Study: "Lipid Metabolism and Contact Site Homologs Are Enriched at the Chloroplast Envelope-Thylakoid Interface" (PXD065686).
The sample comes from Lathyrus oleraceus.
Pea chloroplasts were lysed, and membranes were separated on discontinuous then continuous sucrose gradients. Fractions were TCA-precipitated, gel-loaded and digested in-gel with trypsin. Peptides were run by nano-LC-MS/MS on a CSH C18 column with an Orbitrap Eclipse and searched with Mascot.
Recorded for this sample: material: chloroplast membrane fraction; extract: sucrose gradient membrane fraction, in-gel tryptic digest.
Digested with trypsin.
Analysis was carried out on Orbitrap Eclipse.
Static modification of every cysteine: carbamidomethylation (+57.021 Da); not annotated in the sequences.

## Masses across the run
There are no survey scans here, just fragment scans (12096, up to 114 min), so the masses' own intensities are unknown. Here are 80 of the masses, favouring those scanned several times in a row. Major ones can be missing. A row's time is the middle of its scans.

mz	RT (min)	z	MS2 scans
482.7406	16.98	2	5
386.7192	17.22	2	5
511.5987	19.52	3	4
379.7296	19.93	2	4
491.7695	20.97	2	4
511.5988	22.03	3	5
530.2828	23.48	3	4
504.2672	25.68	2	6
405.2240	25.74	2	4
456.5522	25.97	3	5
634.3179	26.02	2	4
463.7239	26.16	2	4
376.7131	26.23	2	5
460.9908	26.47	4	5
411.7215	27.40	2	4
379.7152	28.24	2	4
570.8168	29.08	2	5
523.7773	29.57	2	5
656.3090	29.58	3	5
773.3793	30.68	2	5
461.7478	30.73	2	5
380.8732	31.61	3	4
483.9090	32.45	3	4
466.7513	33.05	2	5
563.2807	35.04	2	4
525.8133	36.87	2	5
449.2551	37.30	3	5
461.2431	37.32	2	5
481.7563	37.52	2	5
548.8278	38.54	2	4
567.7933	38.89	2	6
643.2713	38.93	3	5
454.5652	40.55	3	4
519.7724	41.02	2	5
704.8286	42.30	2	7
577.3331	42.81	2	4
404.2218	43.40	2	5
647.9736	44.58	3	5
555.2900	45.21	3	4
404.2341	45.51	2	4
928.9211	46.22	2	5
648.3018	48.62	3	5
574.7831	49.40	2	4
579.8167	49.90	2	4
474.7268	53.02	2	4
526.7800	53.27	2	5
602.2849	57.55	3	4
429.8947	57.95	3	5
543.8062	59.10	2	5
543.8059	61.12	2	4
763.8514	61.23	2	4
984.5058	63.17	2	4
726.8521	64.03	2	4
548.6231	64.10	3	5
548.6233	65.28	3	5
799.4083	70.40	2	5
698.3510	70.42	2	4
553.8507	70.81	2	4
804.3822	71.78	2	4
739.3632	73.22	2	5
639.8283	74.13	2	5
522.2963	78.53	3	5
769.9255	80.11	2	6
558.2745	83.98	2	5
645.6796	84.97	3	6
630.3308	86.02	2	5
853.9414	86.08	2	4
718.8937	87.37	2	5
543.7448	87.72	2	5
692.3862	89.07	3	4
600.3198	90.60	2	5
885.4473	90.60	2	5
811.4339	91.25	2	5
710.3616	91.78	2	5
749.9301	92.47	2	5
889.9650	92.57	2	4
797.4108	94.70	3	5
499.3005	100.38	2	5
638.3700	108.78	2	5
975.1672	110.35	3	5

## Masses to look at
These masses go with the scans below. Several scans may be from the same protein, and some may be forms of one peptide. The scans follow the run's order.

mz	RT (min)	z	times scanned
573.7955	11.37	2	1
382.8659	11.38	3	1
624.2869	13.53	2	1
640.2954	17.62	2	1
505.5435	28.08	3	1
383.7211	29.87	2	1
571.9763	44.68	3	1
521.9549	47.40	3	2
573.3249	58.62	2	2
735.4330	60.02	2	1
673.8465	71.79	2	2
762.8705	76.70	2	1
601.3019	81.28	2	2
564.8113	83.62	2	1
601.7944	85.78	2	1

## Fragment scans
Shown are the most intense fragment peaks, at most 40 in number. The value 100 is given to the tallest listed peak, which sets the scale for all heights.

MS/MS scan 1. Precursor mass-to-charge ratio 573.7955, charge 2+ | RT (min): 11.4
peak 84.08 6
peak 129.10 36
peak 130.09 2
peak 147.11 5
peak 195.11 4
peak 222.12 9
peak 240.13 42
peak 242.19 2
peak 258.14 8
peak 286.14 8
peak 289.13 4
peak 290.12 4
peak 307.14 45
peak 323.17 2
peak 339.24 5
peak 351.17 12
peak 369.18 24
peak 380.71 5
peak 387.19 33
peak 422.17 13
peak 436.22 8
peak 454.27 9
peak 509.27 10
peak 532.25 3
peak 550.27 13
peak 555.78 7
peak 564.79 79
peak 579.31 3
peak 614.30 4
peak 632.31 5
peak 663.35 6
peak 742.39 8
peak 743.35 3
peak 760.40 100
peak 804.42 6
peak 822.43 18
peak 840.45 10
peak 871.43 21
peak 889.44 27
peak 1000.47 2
Fragment assignments: 147.11 = y1 | 307.14 = y2 | 422.17 = y3 | 550.27 = y4 | 663.35 = y5 | 760.40 = y6 | 380.71 = y6++ | 889.44 = y7 | 509.27 = y8++ | 258.14 = b2 | 387.19 = b3 | 840.45 = b7 | 1000.47 = b8 | 129.10 = y1-H2O | 130.09 = y1-NH3 | 289.13 = y2-H2O | 290.12 = y2-NH3 | 532.25 = y4-H2O | 323.17 = y5-H2O++ | 742.39 = y6-H2O | 871.43 = y7-H2O | 436.22 = y7-H2O++ | 240.13 = b2-H2O | 369.18 = b3-H2O | 579.31 = b5-H2O | 822.43 = b7-H2O | 564.79 = precursor-H2O++ | 242.19 = int. LK | 339.24 = int. PLK | 454.27 = int. PLKD | 614.30 = int. PLKDC | 84.08 = immonium K-NH3
Assignment: EKEPLKDCK [99%]

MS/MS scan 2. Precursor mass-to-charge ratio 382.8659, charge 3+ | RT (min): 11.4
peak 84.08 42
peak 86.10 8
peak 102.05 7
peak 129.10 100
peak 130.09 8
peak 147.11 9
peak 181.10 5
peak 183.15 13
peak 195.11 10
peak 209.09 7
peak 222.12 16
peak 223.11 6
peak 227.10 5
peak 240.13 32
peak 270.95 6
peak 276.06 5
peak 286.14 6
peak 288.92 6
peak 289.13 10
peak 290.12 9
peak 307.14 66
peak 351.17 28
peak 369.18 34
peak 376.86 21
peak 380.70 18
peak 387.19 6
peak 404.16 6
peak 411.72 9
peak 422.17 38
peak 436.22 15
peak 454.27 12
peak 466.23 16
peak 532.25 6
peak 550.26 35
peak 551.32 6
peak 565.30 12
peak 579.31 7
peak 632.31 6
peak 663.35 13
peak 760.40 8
The same neutral mass as scan 1, in a different charge state and at about the same time. The peaks in common include that scan's b3, y1, y2, y3, y4, y5, y6 and y6++.
Fragment assignments: 147.11 = y1 | 307.14 = y2 | 422.17 = y3 | 550.26 = y4 | 663.35 = y5 | 760.40 = y6 | 380.70 = y6++ | 387.19 = b3 | 129.10 = y1-H2O | 130.09 = y1-NH3 | 289.13 = y2-H2O | 290.12 = y2-NH3 | 404.16 = y3-H2O | 532.25 = y4-H2O | 436.22 = y7-H2O++ | 240.13 = b2-H2O | 369.18 = b3-H2O | 466.23 = b4-H2O | 579.31 = b5-H2O | 411.72 = b7-H2O++ | 102.05 = a1 | 376.86 = precursor-H2O+++ | 209.09 = int. EP-H2O | 227.10 = int. EP | 276.06 = int. DC | 454.27 = int. PLKD | 84.08 = immonium K-NH3 | 86.10 = immonium L/I
Assignment: EKEPLKDCK [99%]

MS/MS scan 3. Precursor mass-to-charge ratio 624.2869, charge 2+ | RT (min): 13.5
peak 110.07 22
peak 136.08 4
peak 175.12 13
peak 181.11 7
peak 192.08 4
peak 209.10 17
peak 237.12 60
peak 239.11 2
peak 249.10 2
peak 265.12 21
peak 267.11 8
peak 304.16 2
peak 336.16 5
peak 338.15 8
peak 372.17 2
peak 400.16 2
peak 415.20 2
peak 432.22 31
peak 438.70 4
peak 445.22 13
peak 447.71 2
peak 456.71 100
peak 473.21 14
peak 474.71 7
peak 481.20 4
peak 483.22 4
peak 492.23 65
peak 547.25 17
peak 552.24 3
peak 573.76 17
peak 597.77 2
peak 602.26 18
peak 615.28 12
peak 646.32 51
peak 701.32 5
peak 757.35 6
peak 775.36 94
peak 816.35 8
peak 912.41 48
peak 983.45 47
Fragment assignments: 175.12 = y1 | 304.16 = y2 | 432.22 = y3 | 547.25 = y4 | 646.32 = y5 | 775.36 = y6 | 912.41 = y7 | 456.71 = y7++ | 983.45 = y8 | 492.23 = y8++ | 573.76 = y9++ | 265.12 = b2 | 336.16 = b3 | 473.21 = b4 | 602.26 = b5 | 701.32 = b6 | 816.35 = b7 | 415.20 = y3-NH3 | 757.35 = y6-H2O | 447.71 = y7-H2O++ | 483.22 = y8-H2O++ | 237.12 = a2 | 445.22 = a4 | 615.28 = precursor-H2O++ | 181.11 = int. AH-CO | 209.10 = int. AH | 239.11 = int. HE-CO | 249.10 = int. HE-H2O | 267.11 = int. HE | 338.15 = int. AHE | 372.17 = int. YAH | 481.20 = int. HEVD | 110.07 = immonium H | 136.08 = immonium Y
Assignment: TYAHEVDQER [99%]

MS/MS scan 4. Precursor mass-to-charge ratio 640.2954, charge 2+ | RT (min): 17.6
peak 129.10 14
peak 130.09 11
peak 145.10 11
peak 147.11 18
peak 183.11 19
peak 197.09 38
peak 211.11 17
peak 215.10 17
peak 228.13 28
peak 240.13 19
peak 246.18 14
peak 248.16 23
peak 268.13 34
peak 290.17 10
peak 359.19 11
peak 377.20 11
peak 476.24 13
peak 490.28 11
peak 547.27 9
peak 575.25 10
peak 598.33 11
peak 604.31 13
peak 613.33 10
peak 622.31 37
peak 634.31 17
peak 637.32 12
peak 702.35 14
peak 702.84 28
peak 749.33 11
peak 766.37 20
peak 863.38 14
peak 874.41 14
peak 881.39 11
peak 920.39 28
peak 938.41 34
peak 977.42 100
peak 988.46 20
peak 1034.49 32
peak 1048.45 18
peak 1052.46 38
Fragment assignments: 147.11 = y1 | 248.16 = y2 | 377.20 = y3 | 490.28 = y4 | 637.32 = y5 | 766.37 = y6 | 881.39 = y7 | 938.41 = y8 | 1052.46 = y9 | 228.13 = b2 | 129.10 = y1-H2O | 130.09 = y1-NH3 | 359.19 = y3-H2O | 749.33 = y6-NH3 | 863.38 = y7-H2O | 874.41 = y8-CH4SO | 920.39 = y8-H2O | 988.46 = y9-CH4SO | 211.11 = b2-NH3
Assignment: LNNGDEM(+15.99)LETK [99%]

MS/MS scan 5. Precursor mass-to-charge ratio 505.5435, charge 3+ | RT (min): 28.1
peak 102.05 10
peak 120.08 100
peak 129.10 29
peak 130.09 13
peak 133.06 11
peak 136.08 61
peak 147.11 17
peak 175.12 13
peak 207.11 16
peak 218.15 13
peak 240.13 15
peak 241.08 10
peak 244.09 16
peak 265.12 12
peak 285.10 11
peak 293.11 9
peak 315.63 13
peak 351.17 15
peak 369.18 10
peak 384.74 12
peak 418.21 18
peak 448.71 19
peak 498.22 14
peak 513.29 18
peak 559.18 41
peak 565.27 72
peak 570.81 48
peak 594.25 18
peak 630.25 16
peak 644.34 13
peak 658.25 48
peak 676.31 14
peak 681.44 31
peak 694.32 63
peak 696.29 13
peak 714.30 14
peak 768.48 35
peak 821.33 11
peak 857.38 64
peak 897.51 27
Fragment assignments: 175.12 = y1 | 418.21 = y3 | 565.27 = y4 | 694.32 = y5 | 857.38 = y6 | 285.10 = b2 | 559.18 = b5 | 658.25 = b6 | 676.31 = y5-H2O | 594.25 = b6-CH4SO | 630.25 = a6 | 244.09 = int. NE | 265.12 = int. YE-CO | 293.11 = int. YE | 102.05 = immonium E | 120.08 = immonium F | 136.08 = immonium Y
Assignment: M(+15.99)HGCGVYEFNER [99%]

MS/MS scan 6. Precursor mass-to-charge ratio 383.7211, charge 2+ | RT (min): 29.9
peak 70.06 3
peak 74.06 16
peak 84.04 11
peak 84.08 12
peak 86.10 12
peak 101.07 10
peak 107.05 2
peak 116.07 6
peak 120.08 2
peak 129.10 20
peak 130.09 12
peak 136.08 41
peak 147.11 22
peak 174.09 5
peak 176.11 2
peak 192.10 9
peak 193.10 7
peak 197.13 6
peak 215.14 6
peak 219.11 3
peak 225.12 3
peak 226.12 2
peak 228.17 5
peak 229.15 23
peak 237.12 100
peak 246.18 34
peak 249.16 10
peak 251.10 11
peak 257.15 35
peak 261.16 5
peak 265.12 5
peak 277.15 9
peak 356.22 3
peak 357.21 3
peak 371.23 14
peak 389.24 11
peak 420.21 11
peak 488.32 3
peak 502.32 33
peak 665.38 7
Fragment assignments: -
Assignment: no confident match

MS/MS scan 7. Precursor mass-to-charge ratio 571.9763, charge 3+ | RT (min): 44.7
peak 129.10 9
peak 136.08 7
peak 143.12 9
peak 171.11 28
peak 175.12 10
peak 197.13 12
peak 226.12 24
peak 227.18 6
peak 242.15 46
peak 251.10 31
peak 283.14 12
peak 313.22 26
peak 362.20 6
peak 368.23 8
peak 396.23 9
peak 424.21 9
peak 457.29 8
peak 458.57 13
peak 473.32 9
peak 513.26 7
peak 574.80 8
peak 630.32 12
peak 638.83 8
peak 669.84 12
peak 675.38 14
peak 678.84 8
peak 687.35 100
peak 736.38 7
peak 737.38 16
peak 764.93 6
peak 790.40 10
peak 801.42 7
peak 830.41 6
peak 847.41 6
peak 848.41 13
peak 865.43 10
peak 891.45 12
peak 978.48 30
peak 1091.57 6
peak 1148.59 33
Fragment assignments: 175.12 = y1 | 473.32 = y4 | 675.38 = y6 | 790.40 = y7 | 891.45 = y8 | 978.48 = y9 | 1091.57 = y10 | 1148.59 = y11 | 574.80 = y11++ | 638.83 = y12++ | 687.35 = y13++ | 171.11 = b2 | 242.15 = b3 | 630.32 = y12-NH3++ | 678.84 = y13-NH3++ | 143.12 = a2 | 197.13 = int. VP | 226.12 = int. PQ | 283.14 = int. PQG | 396.23 = int. AVPQ
Assignment: IGAVPQGLSTDSDVAKR [99%]

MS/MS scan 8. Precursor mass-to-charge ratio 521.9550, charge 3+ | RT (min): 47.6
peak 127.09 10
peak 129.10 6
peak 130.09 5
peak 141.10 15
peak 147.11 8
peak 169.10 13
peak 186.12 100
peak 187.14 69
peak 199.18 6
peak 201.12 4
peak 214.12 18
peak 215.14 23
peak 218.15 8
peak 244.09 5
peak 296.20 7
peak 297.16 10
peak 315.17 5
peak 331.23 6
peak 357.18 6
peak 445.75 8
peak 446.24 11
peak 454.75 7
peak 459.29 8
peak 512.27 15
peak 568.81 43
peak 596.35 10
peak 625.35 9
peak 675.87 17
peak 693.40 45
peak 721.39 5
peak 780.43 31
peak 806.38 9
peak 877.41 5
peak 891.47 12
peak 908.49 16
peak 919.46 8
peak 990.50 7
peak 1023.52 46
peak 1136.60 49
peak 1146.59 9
Fragment assignments: 147.11 = y1 | 218.15 = y2 | 331.23 = y3 | 459.29 = y4 | 596.35 = y5 | 693.40 = y6 | 780.43 = y7 | 908.49 = y8 | 454.75 = y8++ | 1023.52 = y9 | 512.27 = y9++ | 1136.60 = y10 | 568.81 = y10++ | 625.35 = y11++ | 675.87 = y12++ | 214.12 = b2 | 315.17 = b3 | 129.10 = y1-H2O | 130.09 = y1-NH3 | 201.12 = y2-NH3 | 891.47 = y8-NH3 | 445.75 = y8-H2O++ | 446.24 = y8-NH3++ | 297.16 = b3-H2O | 186.12 = a2 | 187.14 = int. TI-CO | 215.14 = int. TI | 244.09 = int. DQ | 357.18 = int. LDQ
Assignment: NVTILDQSPHQLAK [99%]

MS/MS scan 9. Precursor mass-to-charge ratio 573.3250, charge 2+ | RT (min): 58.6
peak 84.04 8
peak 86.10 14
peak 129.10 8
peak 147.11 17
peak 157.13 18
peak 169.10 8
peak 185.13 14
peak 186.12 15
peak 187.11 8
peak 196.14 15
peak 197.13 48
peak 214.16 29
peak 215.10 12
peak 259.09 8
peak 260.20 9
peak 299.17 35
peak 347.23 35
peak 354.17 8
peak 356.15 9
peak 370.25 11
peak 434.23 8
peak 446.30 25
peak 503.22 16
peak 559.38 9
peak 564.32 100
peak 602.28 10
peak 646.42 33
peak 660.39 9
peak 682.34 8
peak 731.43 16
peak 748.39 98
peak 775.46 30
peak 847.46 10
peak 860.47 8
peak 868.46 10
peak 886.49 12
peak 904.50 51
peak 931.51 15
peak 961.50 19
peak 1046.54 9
Fragment assignments: 147.11 = y1 | 260.20 = y2 | 347.23 = y3 | 446.30 = y4 | 559.38 = y5 | 646.42 = y6 | 775.46 = y7 | 904.50 = y8 | 129.10 = y1-H2O | 886.49 = y8-H2O | 354.17 = b3-NH3 | 682.34 = b6-H2O | 214.16 = a2 | 564.32 = precursor-H2O++ | 169.10 = int. VS-H2O | 187.11 = int. VS | 259.09 = int. EE | 84.04 = immonium E-H2O | 86.10 = immonium L/I
Assignment: QIEESIVSLK [99%]
Likely interfering peptide: VDAEALLASEK [z=2] - 215.10 = b2 | 434.23 = y4 | 660.39 = y6 | 731.43 = y7 | 860.47 = y8 | 931.51 = y9 | 1046.54 = y10

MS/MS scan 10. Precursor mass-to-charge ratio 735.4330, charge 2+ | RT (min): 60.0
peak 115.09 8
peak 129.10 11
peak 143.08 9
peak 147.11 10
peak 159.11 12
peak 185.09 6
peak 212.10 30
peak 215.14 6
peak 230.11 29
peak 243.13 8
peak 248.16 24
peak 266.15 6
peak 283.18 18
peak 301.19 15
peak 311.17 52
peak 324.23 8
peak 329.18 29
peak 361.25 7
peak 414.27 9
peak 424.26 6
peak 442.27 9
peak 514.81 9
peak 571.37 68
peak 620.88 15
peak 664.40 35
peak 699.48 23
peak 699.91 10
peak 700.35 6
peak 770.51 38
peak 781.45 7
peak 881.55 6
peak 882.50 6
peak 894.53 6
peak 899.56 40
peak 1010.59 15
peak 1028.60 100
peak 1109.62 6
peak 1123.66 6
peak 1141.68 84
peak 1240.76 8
Fragment assignments: 147.11 = y1 | 248.16 = y2 | 361.25 = y3 | 571.37 = y5 | 699.48 = y6 | 770.51 = y7 | 899.56 = y8 | 1028.60 = y9 | 514.81 = y9++ | 1141.68 = y10 | 1240.76 = y11 | 620.88 = y11++ | 664.40 = y12++ | 699.91 = y13++ | 143.08 = b2 | 230.11 = b3 | 329.18 = b4 | 442.27 = b5 | 700.35 = b7 | 1109.62 = b11 | 129.10 = y1-H2O | 881.55 = y8-H2O | 1010.59 = y9-H2O | 212.10 = b3-H2O | 311.17 = b4-H2O | 424.26 = b5-H2O | 115.09 = a2 | 301.19 = a4 | 414.27 = a5 | 215.14 = int. LT | 243.13 = int. IE | 324.23 = int. PLL
Assignment: AASVIEEAKPLLTK [99%]

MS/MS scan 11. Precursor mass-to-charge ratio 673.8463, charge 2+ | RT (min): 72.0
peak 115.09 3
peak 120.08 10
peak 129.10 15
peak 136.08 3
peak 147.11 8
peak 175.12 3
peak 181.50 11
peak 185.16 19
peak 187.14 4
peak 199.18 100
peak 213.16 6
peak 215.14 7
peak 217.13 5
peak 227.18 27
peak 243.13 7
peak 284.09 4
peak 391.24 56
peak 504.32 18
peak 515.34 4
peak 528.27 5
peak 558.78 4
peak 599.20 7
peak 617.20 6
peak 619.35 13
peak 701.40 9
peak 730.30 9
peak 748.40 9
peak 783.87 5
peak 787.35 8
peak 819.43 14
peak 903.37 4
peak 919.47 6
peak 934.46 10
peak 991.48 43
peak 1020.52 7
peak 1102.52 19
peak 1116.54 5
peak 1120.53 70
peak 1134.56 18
Fragment assignments: 147.11 = y1 | 391.24 = y3 | 504.32 = y4 | 619.35 = y5 | 748.40 = y6 | 819.43 = y7 | 934.46 = y8 | 991.48 = y9 | 1120.53 = y10 | 227.18 = b2 | 528.27 = b5 | 129.10 = y1-H2O | 1102.52 = y10-H2O | 199.18 = a2 | 215.14 = int. IE-CO | 243.13 = int. IE | 120.08 = immonium F
Assignment: IIEGDAEDLPFK [99%]

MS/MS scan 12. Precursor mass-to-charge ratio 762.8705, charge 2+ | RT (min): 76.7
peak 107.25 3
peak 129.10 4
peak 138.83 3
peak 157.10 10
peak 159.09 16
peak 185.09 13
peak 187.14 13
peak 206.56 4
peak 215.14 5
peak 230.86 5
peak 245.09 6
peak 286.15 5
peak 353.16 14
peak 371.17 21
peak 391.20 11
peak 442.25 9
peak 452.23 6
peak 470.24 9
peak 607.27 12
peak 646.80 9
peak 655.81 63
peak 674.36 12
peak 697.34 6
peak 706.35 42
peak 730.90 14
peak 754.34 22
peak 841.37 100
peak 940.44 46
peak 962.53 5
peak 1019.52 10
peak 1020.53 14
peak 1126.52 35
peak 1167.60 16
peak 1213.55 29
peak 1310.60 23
Fragment assignments: 391.20 = y3 | 607.27 = y5 | 754.34 = y6 | 841.37 = y7 | 940.44 = y8 | 1126.52 = y9 | 1213.55 = y10 | 1310.60 = y11 | 655.81 = y11++ | 215.14 = b2 | 1019.52 = b9 | 646.80 = y11-H2O++ | 187.14 = a2 | 157.10 = int. PS-CO | 185.09 = int. PS | 353.16 = int. PSW-H2O | 371.17 = int. PSW | 470.24 = int. PSWV | 159.09 = immonium W
Assignment: ITPSWVSFTDSER [99%]

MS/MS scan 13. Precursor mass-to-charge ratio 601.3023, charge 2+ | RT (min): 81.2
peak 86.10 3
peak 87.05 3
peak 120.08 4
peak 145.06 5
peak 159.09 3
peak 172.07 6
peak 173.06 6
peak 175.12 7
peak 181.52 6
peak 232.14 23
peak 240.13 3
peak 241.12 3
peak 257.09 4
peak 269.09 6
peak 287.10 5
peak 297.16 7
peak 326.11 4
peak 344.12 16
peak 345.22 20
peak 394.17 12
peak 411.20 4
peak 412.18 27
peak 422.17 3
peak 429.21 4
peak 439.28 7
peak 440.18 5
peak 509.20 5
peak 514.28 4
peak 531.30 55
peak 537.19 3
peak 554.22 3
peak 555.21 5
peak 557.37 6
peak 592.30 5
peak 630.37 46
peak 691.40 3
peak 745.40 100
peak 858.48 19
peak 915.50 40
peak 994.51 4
Fragment assignments: 175.12 = y1 | 232.14 = y2 | 345.22 = y3 | 531.30 = y4 | 630.37 = y5 | 745.40 = y6 | 858.48 = y7 | 915.50 = y8 | 173.06 = b2 | 287.10 = b3 | 344.12 = b4 | 514.28 = y4-NH3 | 269.09 = b3-H2O | 326.11 = b4-H2O | 440.18 = b5-NH3 | 554.22 = b6-H2O | 555.21 = b6-NH3 | 145.06 = a2 | 592.30 = precursor-H2O++ | 172.07 = int. GN | 86.10 = immonium L/I | 87.05 = immonium N | 159.09 = immonium W
Assignment: DGNGLDVWLGR [99%]

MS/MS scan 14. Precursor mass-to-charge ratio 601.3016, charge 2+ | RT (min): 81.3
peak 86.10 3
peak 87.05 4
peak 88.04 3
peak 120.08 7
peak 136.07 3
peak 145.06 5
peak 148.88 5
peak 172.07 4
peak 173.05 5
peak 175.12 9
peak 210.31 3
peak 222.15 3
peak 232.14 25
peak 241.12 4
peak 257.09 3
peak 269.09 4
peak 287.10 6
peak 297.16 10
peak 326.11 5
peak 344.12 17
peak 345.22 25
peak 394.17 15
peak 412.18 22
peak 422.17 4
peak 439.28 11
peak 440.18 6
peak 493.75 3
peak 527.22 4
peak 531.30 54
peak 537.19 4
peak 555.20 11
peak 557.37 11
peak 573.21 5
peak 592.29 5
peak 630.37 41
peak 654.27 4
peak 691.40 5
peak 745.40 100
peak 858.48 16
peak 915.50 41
Same precursor as scan 13 and at about the same time. Recurring here: that scan's y1, y2, y3, y4, y5, y6, y7 and y8.
Fragment assignments: 175.12 = y1 | 232.14 = y2 | 345.22 = y3 | 531.30 = y4 | 630.37 = y5 | 745.40 = y6 | 858.48 = y7 | 915.50 = y8 | 173.05 = b2 | 287.10 = b3 | 344.12 = b4 | 269.09 = b3-H2O | 326.11 = b4-H2O | 440.18 = b5-NH3 | 555.20 = b6-NH3 | 654.27 = b7-NH3 | 88.04 = a1 | 145.06 = a2 | 592.29 = precursor-H2O++ | 172.07 = int. GN | 86.10 = immonium L/I | 87.05 = immonium N
Assignment: DGNGLDVWLGR [99%]

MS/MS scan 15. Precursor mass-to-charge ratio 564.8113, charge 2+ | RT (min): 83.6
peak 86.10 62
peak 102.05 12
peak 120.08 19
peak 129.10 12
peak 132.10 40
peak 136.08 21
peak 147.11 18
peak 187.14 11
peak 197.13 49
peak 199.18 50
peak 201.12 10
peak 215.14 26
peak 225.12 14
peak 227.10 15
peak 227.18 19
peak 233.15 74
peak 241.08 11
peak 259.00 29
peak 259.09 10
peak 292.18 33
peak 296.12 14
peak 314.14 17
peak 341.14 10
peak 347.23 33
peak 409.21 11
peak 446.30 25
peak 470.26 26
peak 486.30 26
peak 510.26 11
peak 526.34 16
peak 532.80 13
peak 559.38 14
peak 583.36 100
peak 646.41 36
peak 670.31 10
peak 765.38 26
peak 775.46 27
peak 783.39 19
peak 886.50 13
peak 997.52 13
Relative to scan 9, the neutral mass is about 17.03 Da lighter. Shared peaks include that scan's y1, y3, y4, y5, y6 and y7.
Fragment assignments: 147.11 = y1 | 347.23 = y3 | 446.30 = y4 | 559.38 = y5 | 646.41 = y6 | 775.46 = y7 | 225.12 = b2 | 129.10 = y1-H2O | 886.50 = y8-H2O | 197.13 = a2 | 86.10 = immonium L/I | 102.05 = immonium E
Assignment: (-17.03)-QIEESIVSLK [99%]

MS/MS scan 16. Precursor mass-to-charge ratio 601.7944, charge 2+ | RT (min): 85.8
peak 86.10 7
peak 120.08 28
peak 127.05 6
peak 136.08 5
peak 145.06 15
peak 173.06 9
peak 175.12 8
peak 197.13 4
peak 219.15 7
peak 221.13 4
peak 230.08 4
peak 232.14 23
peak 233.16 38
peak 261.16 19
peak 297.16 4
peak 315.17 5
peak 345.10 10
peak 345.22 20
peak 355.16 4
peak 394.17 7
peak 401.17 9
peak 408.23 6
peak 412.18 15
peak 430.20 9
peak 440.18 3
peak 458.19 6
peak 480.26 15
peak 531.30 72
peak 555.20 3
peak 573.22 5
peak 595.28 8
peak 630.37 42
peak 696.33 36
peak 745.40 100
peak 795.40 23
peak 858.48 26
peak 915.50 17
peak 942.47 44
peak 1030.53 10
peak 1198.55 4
Relative to scan 13, the neutral mass is about 0.98 Da heavier. The peaks in common include that scan's y1, y2, y3, y4, y5, y6, y7 and y8. Shifted by that mass: that scan's b4 to 345.10.
Fragment assignments: 175.12 = y1 | 232.14 = y2 | 345.22 = y3 | 531.30 = y4 | 630.37 = y5 | 745.40 = y6 | 858.48 = y7 | 915.50 = y8 | 1030.53 = y9 | 173.06 = b2 | 345.10 = b4 | 458.19 = b5 | 573.22 = b6 | 440.18 = b5-H2O | 555.20 = b6-H2O | 145.06 = a2 | 430.20 = a5 | 230.08 = int. GN(+0.98)G | 401.17 = int. N(+0.98)GLD | 86.10 = immonium L/I
Assignment: DGN(+0.98)GLDVWLGR [99%]

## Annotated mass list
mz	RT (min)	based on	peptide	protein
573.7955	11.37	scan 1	EKEPLKDCK	MPBQ/MBSQ family SAM-binding methyltransferase profile domain-containing protein (A0A9D4W4Q2)
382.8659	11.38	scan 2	EKEPLKDCK	MPBQ/MBSQ family SAM-binding methyltransferase profile domain-containing protein (A0A9D4W4Q2)
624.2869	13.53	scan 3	TYAHEVDQER	Protein TIC 100 (A0A9D4X3G5)
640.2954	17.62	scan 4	LNNGDEM(+15.99)LETK	Variant 2 (A0A9D4Y6L2)
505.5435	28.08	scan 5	M(+15.99)HGCGVYEFNER	Protein TIC 100 (A0A9D4X3G5)
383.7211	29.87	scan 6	no label	-
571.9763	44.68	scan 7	IGAVPQGLSTDSDVAKR	Endoplasmin homolog (A0A9D4VYL1)
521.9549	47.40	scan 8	NVTILDQSPHQLAK	MPBQ/MBSQ family SAM-binding methyltransferase profile domain-containing protein (A0A9D4W4Q2)
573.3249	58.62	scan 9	QIEESIVSLK	Major facilitator superfamily (MFS) profile domain-containing protein (A0A9D4VW02)
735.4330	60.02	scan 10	AASVIEEAKPLLTK	Protein TRIGALACTOSYLDIACYLGLYCEROL 2 (A0A9D4WXR6)
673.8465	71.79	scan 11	IIEGDAEDLPFK	MPBQ/MBSQ family SAM-binding methyltransferase profile domain-containing protein (A0A9D4W4Q2)
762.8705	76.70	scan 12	ITPSWVSFTDSER	Luminal-binding protein 4 (A0A9D4ZUR5)
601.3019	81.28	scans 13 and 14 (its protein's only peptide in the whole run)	DGNGLDVWLGR	Stress enhanced protein 1, chloroplastic (A0A9D4WI29) (rests on one peptide)
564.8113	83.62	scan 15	(-17.03)-QIEESIVSLK	Major facilitator superfamily (MFS) profile domain-containing protein (A0A9D4VW02)
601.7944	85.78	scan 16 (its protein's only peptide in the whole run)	DGN(+0.98)GLDVWLGR	Stress enhanced protein 1, chloroplastic (A0A9D4WI29) (rests on one peptide)

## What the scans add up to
- Scans 1, 2, 8 and 11: 3 peptides of MPBQ/MBSQ family SAM-binding methyltransferase profile domain-containing protein (KIW84_061622, A0A9D4W4Q2). These scans cover residues 146-159 and 162-182 of its 347 residues.
- Scans 3 and 5: 2 peptides of Protein TIC 100 (KIW84_057159, A0A9D4X3G5). These scans cover residues 331-342 and 430-439 of its 829 residues.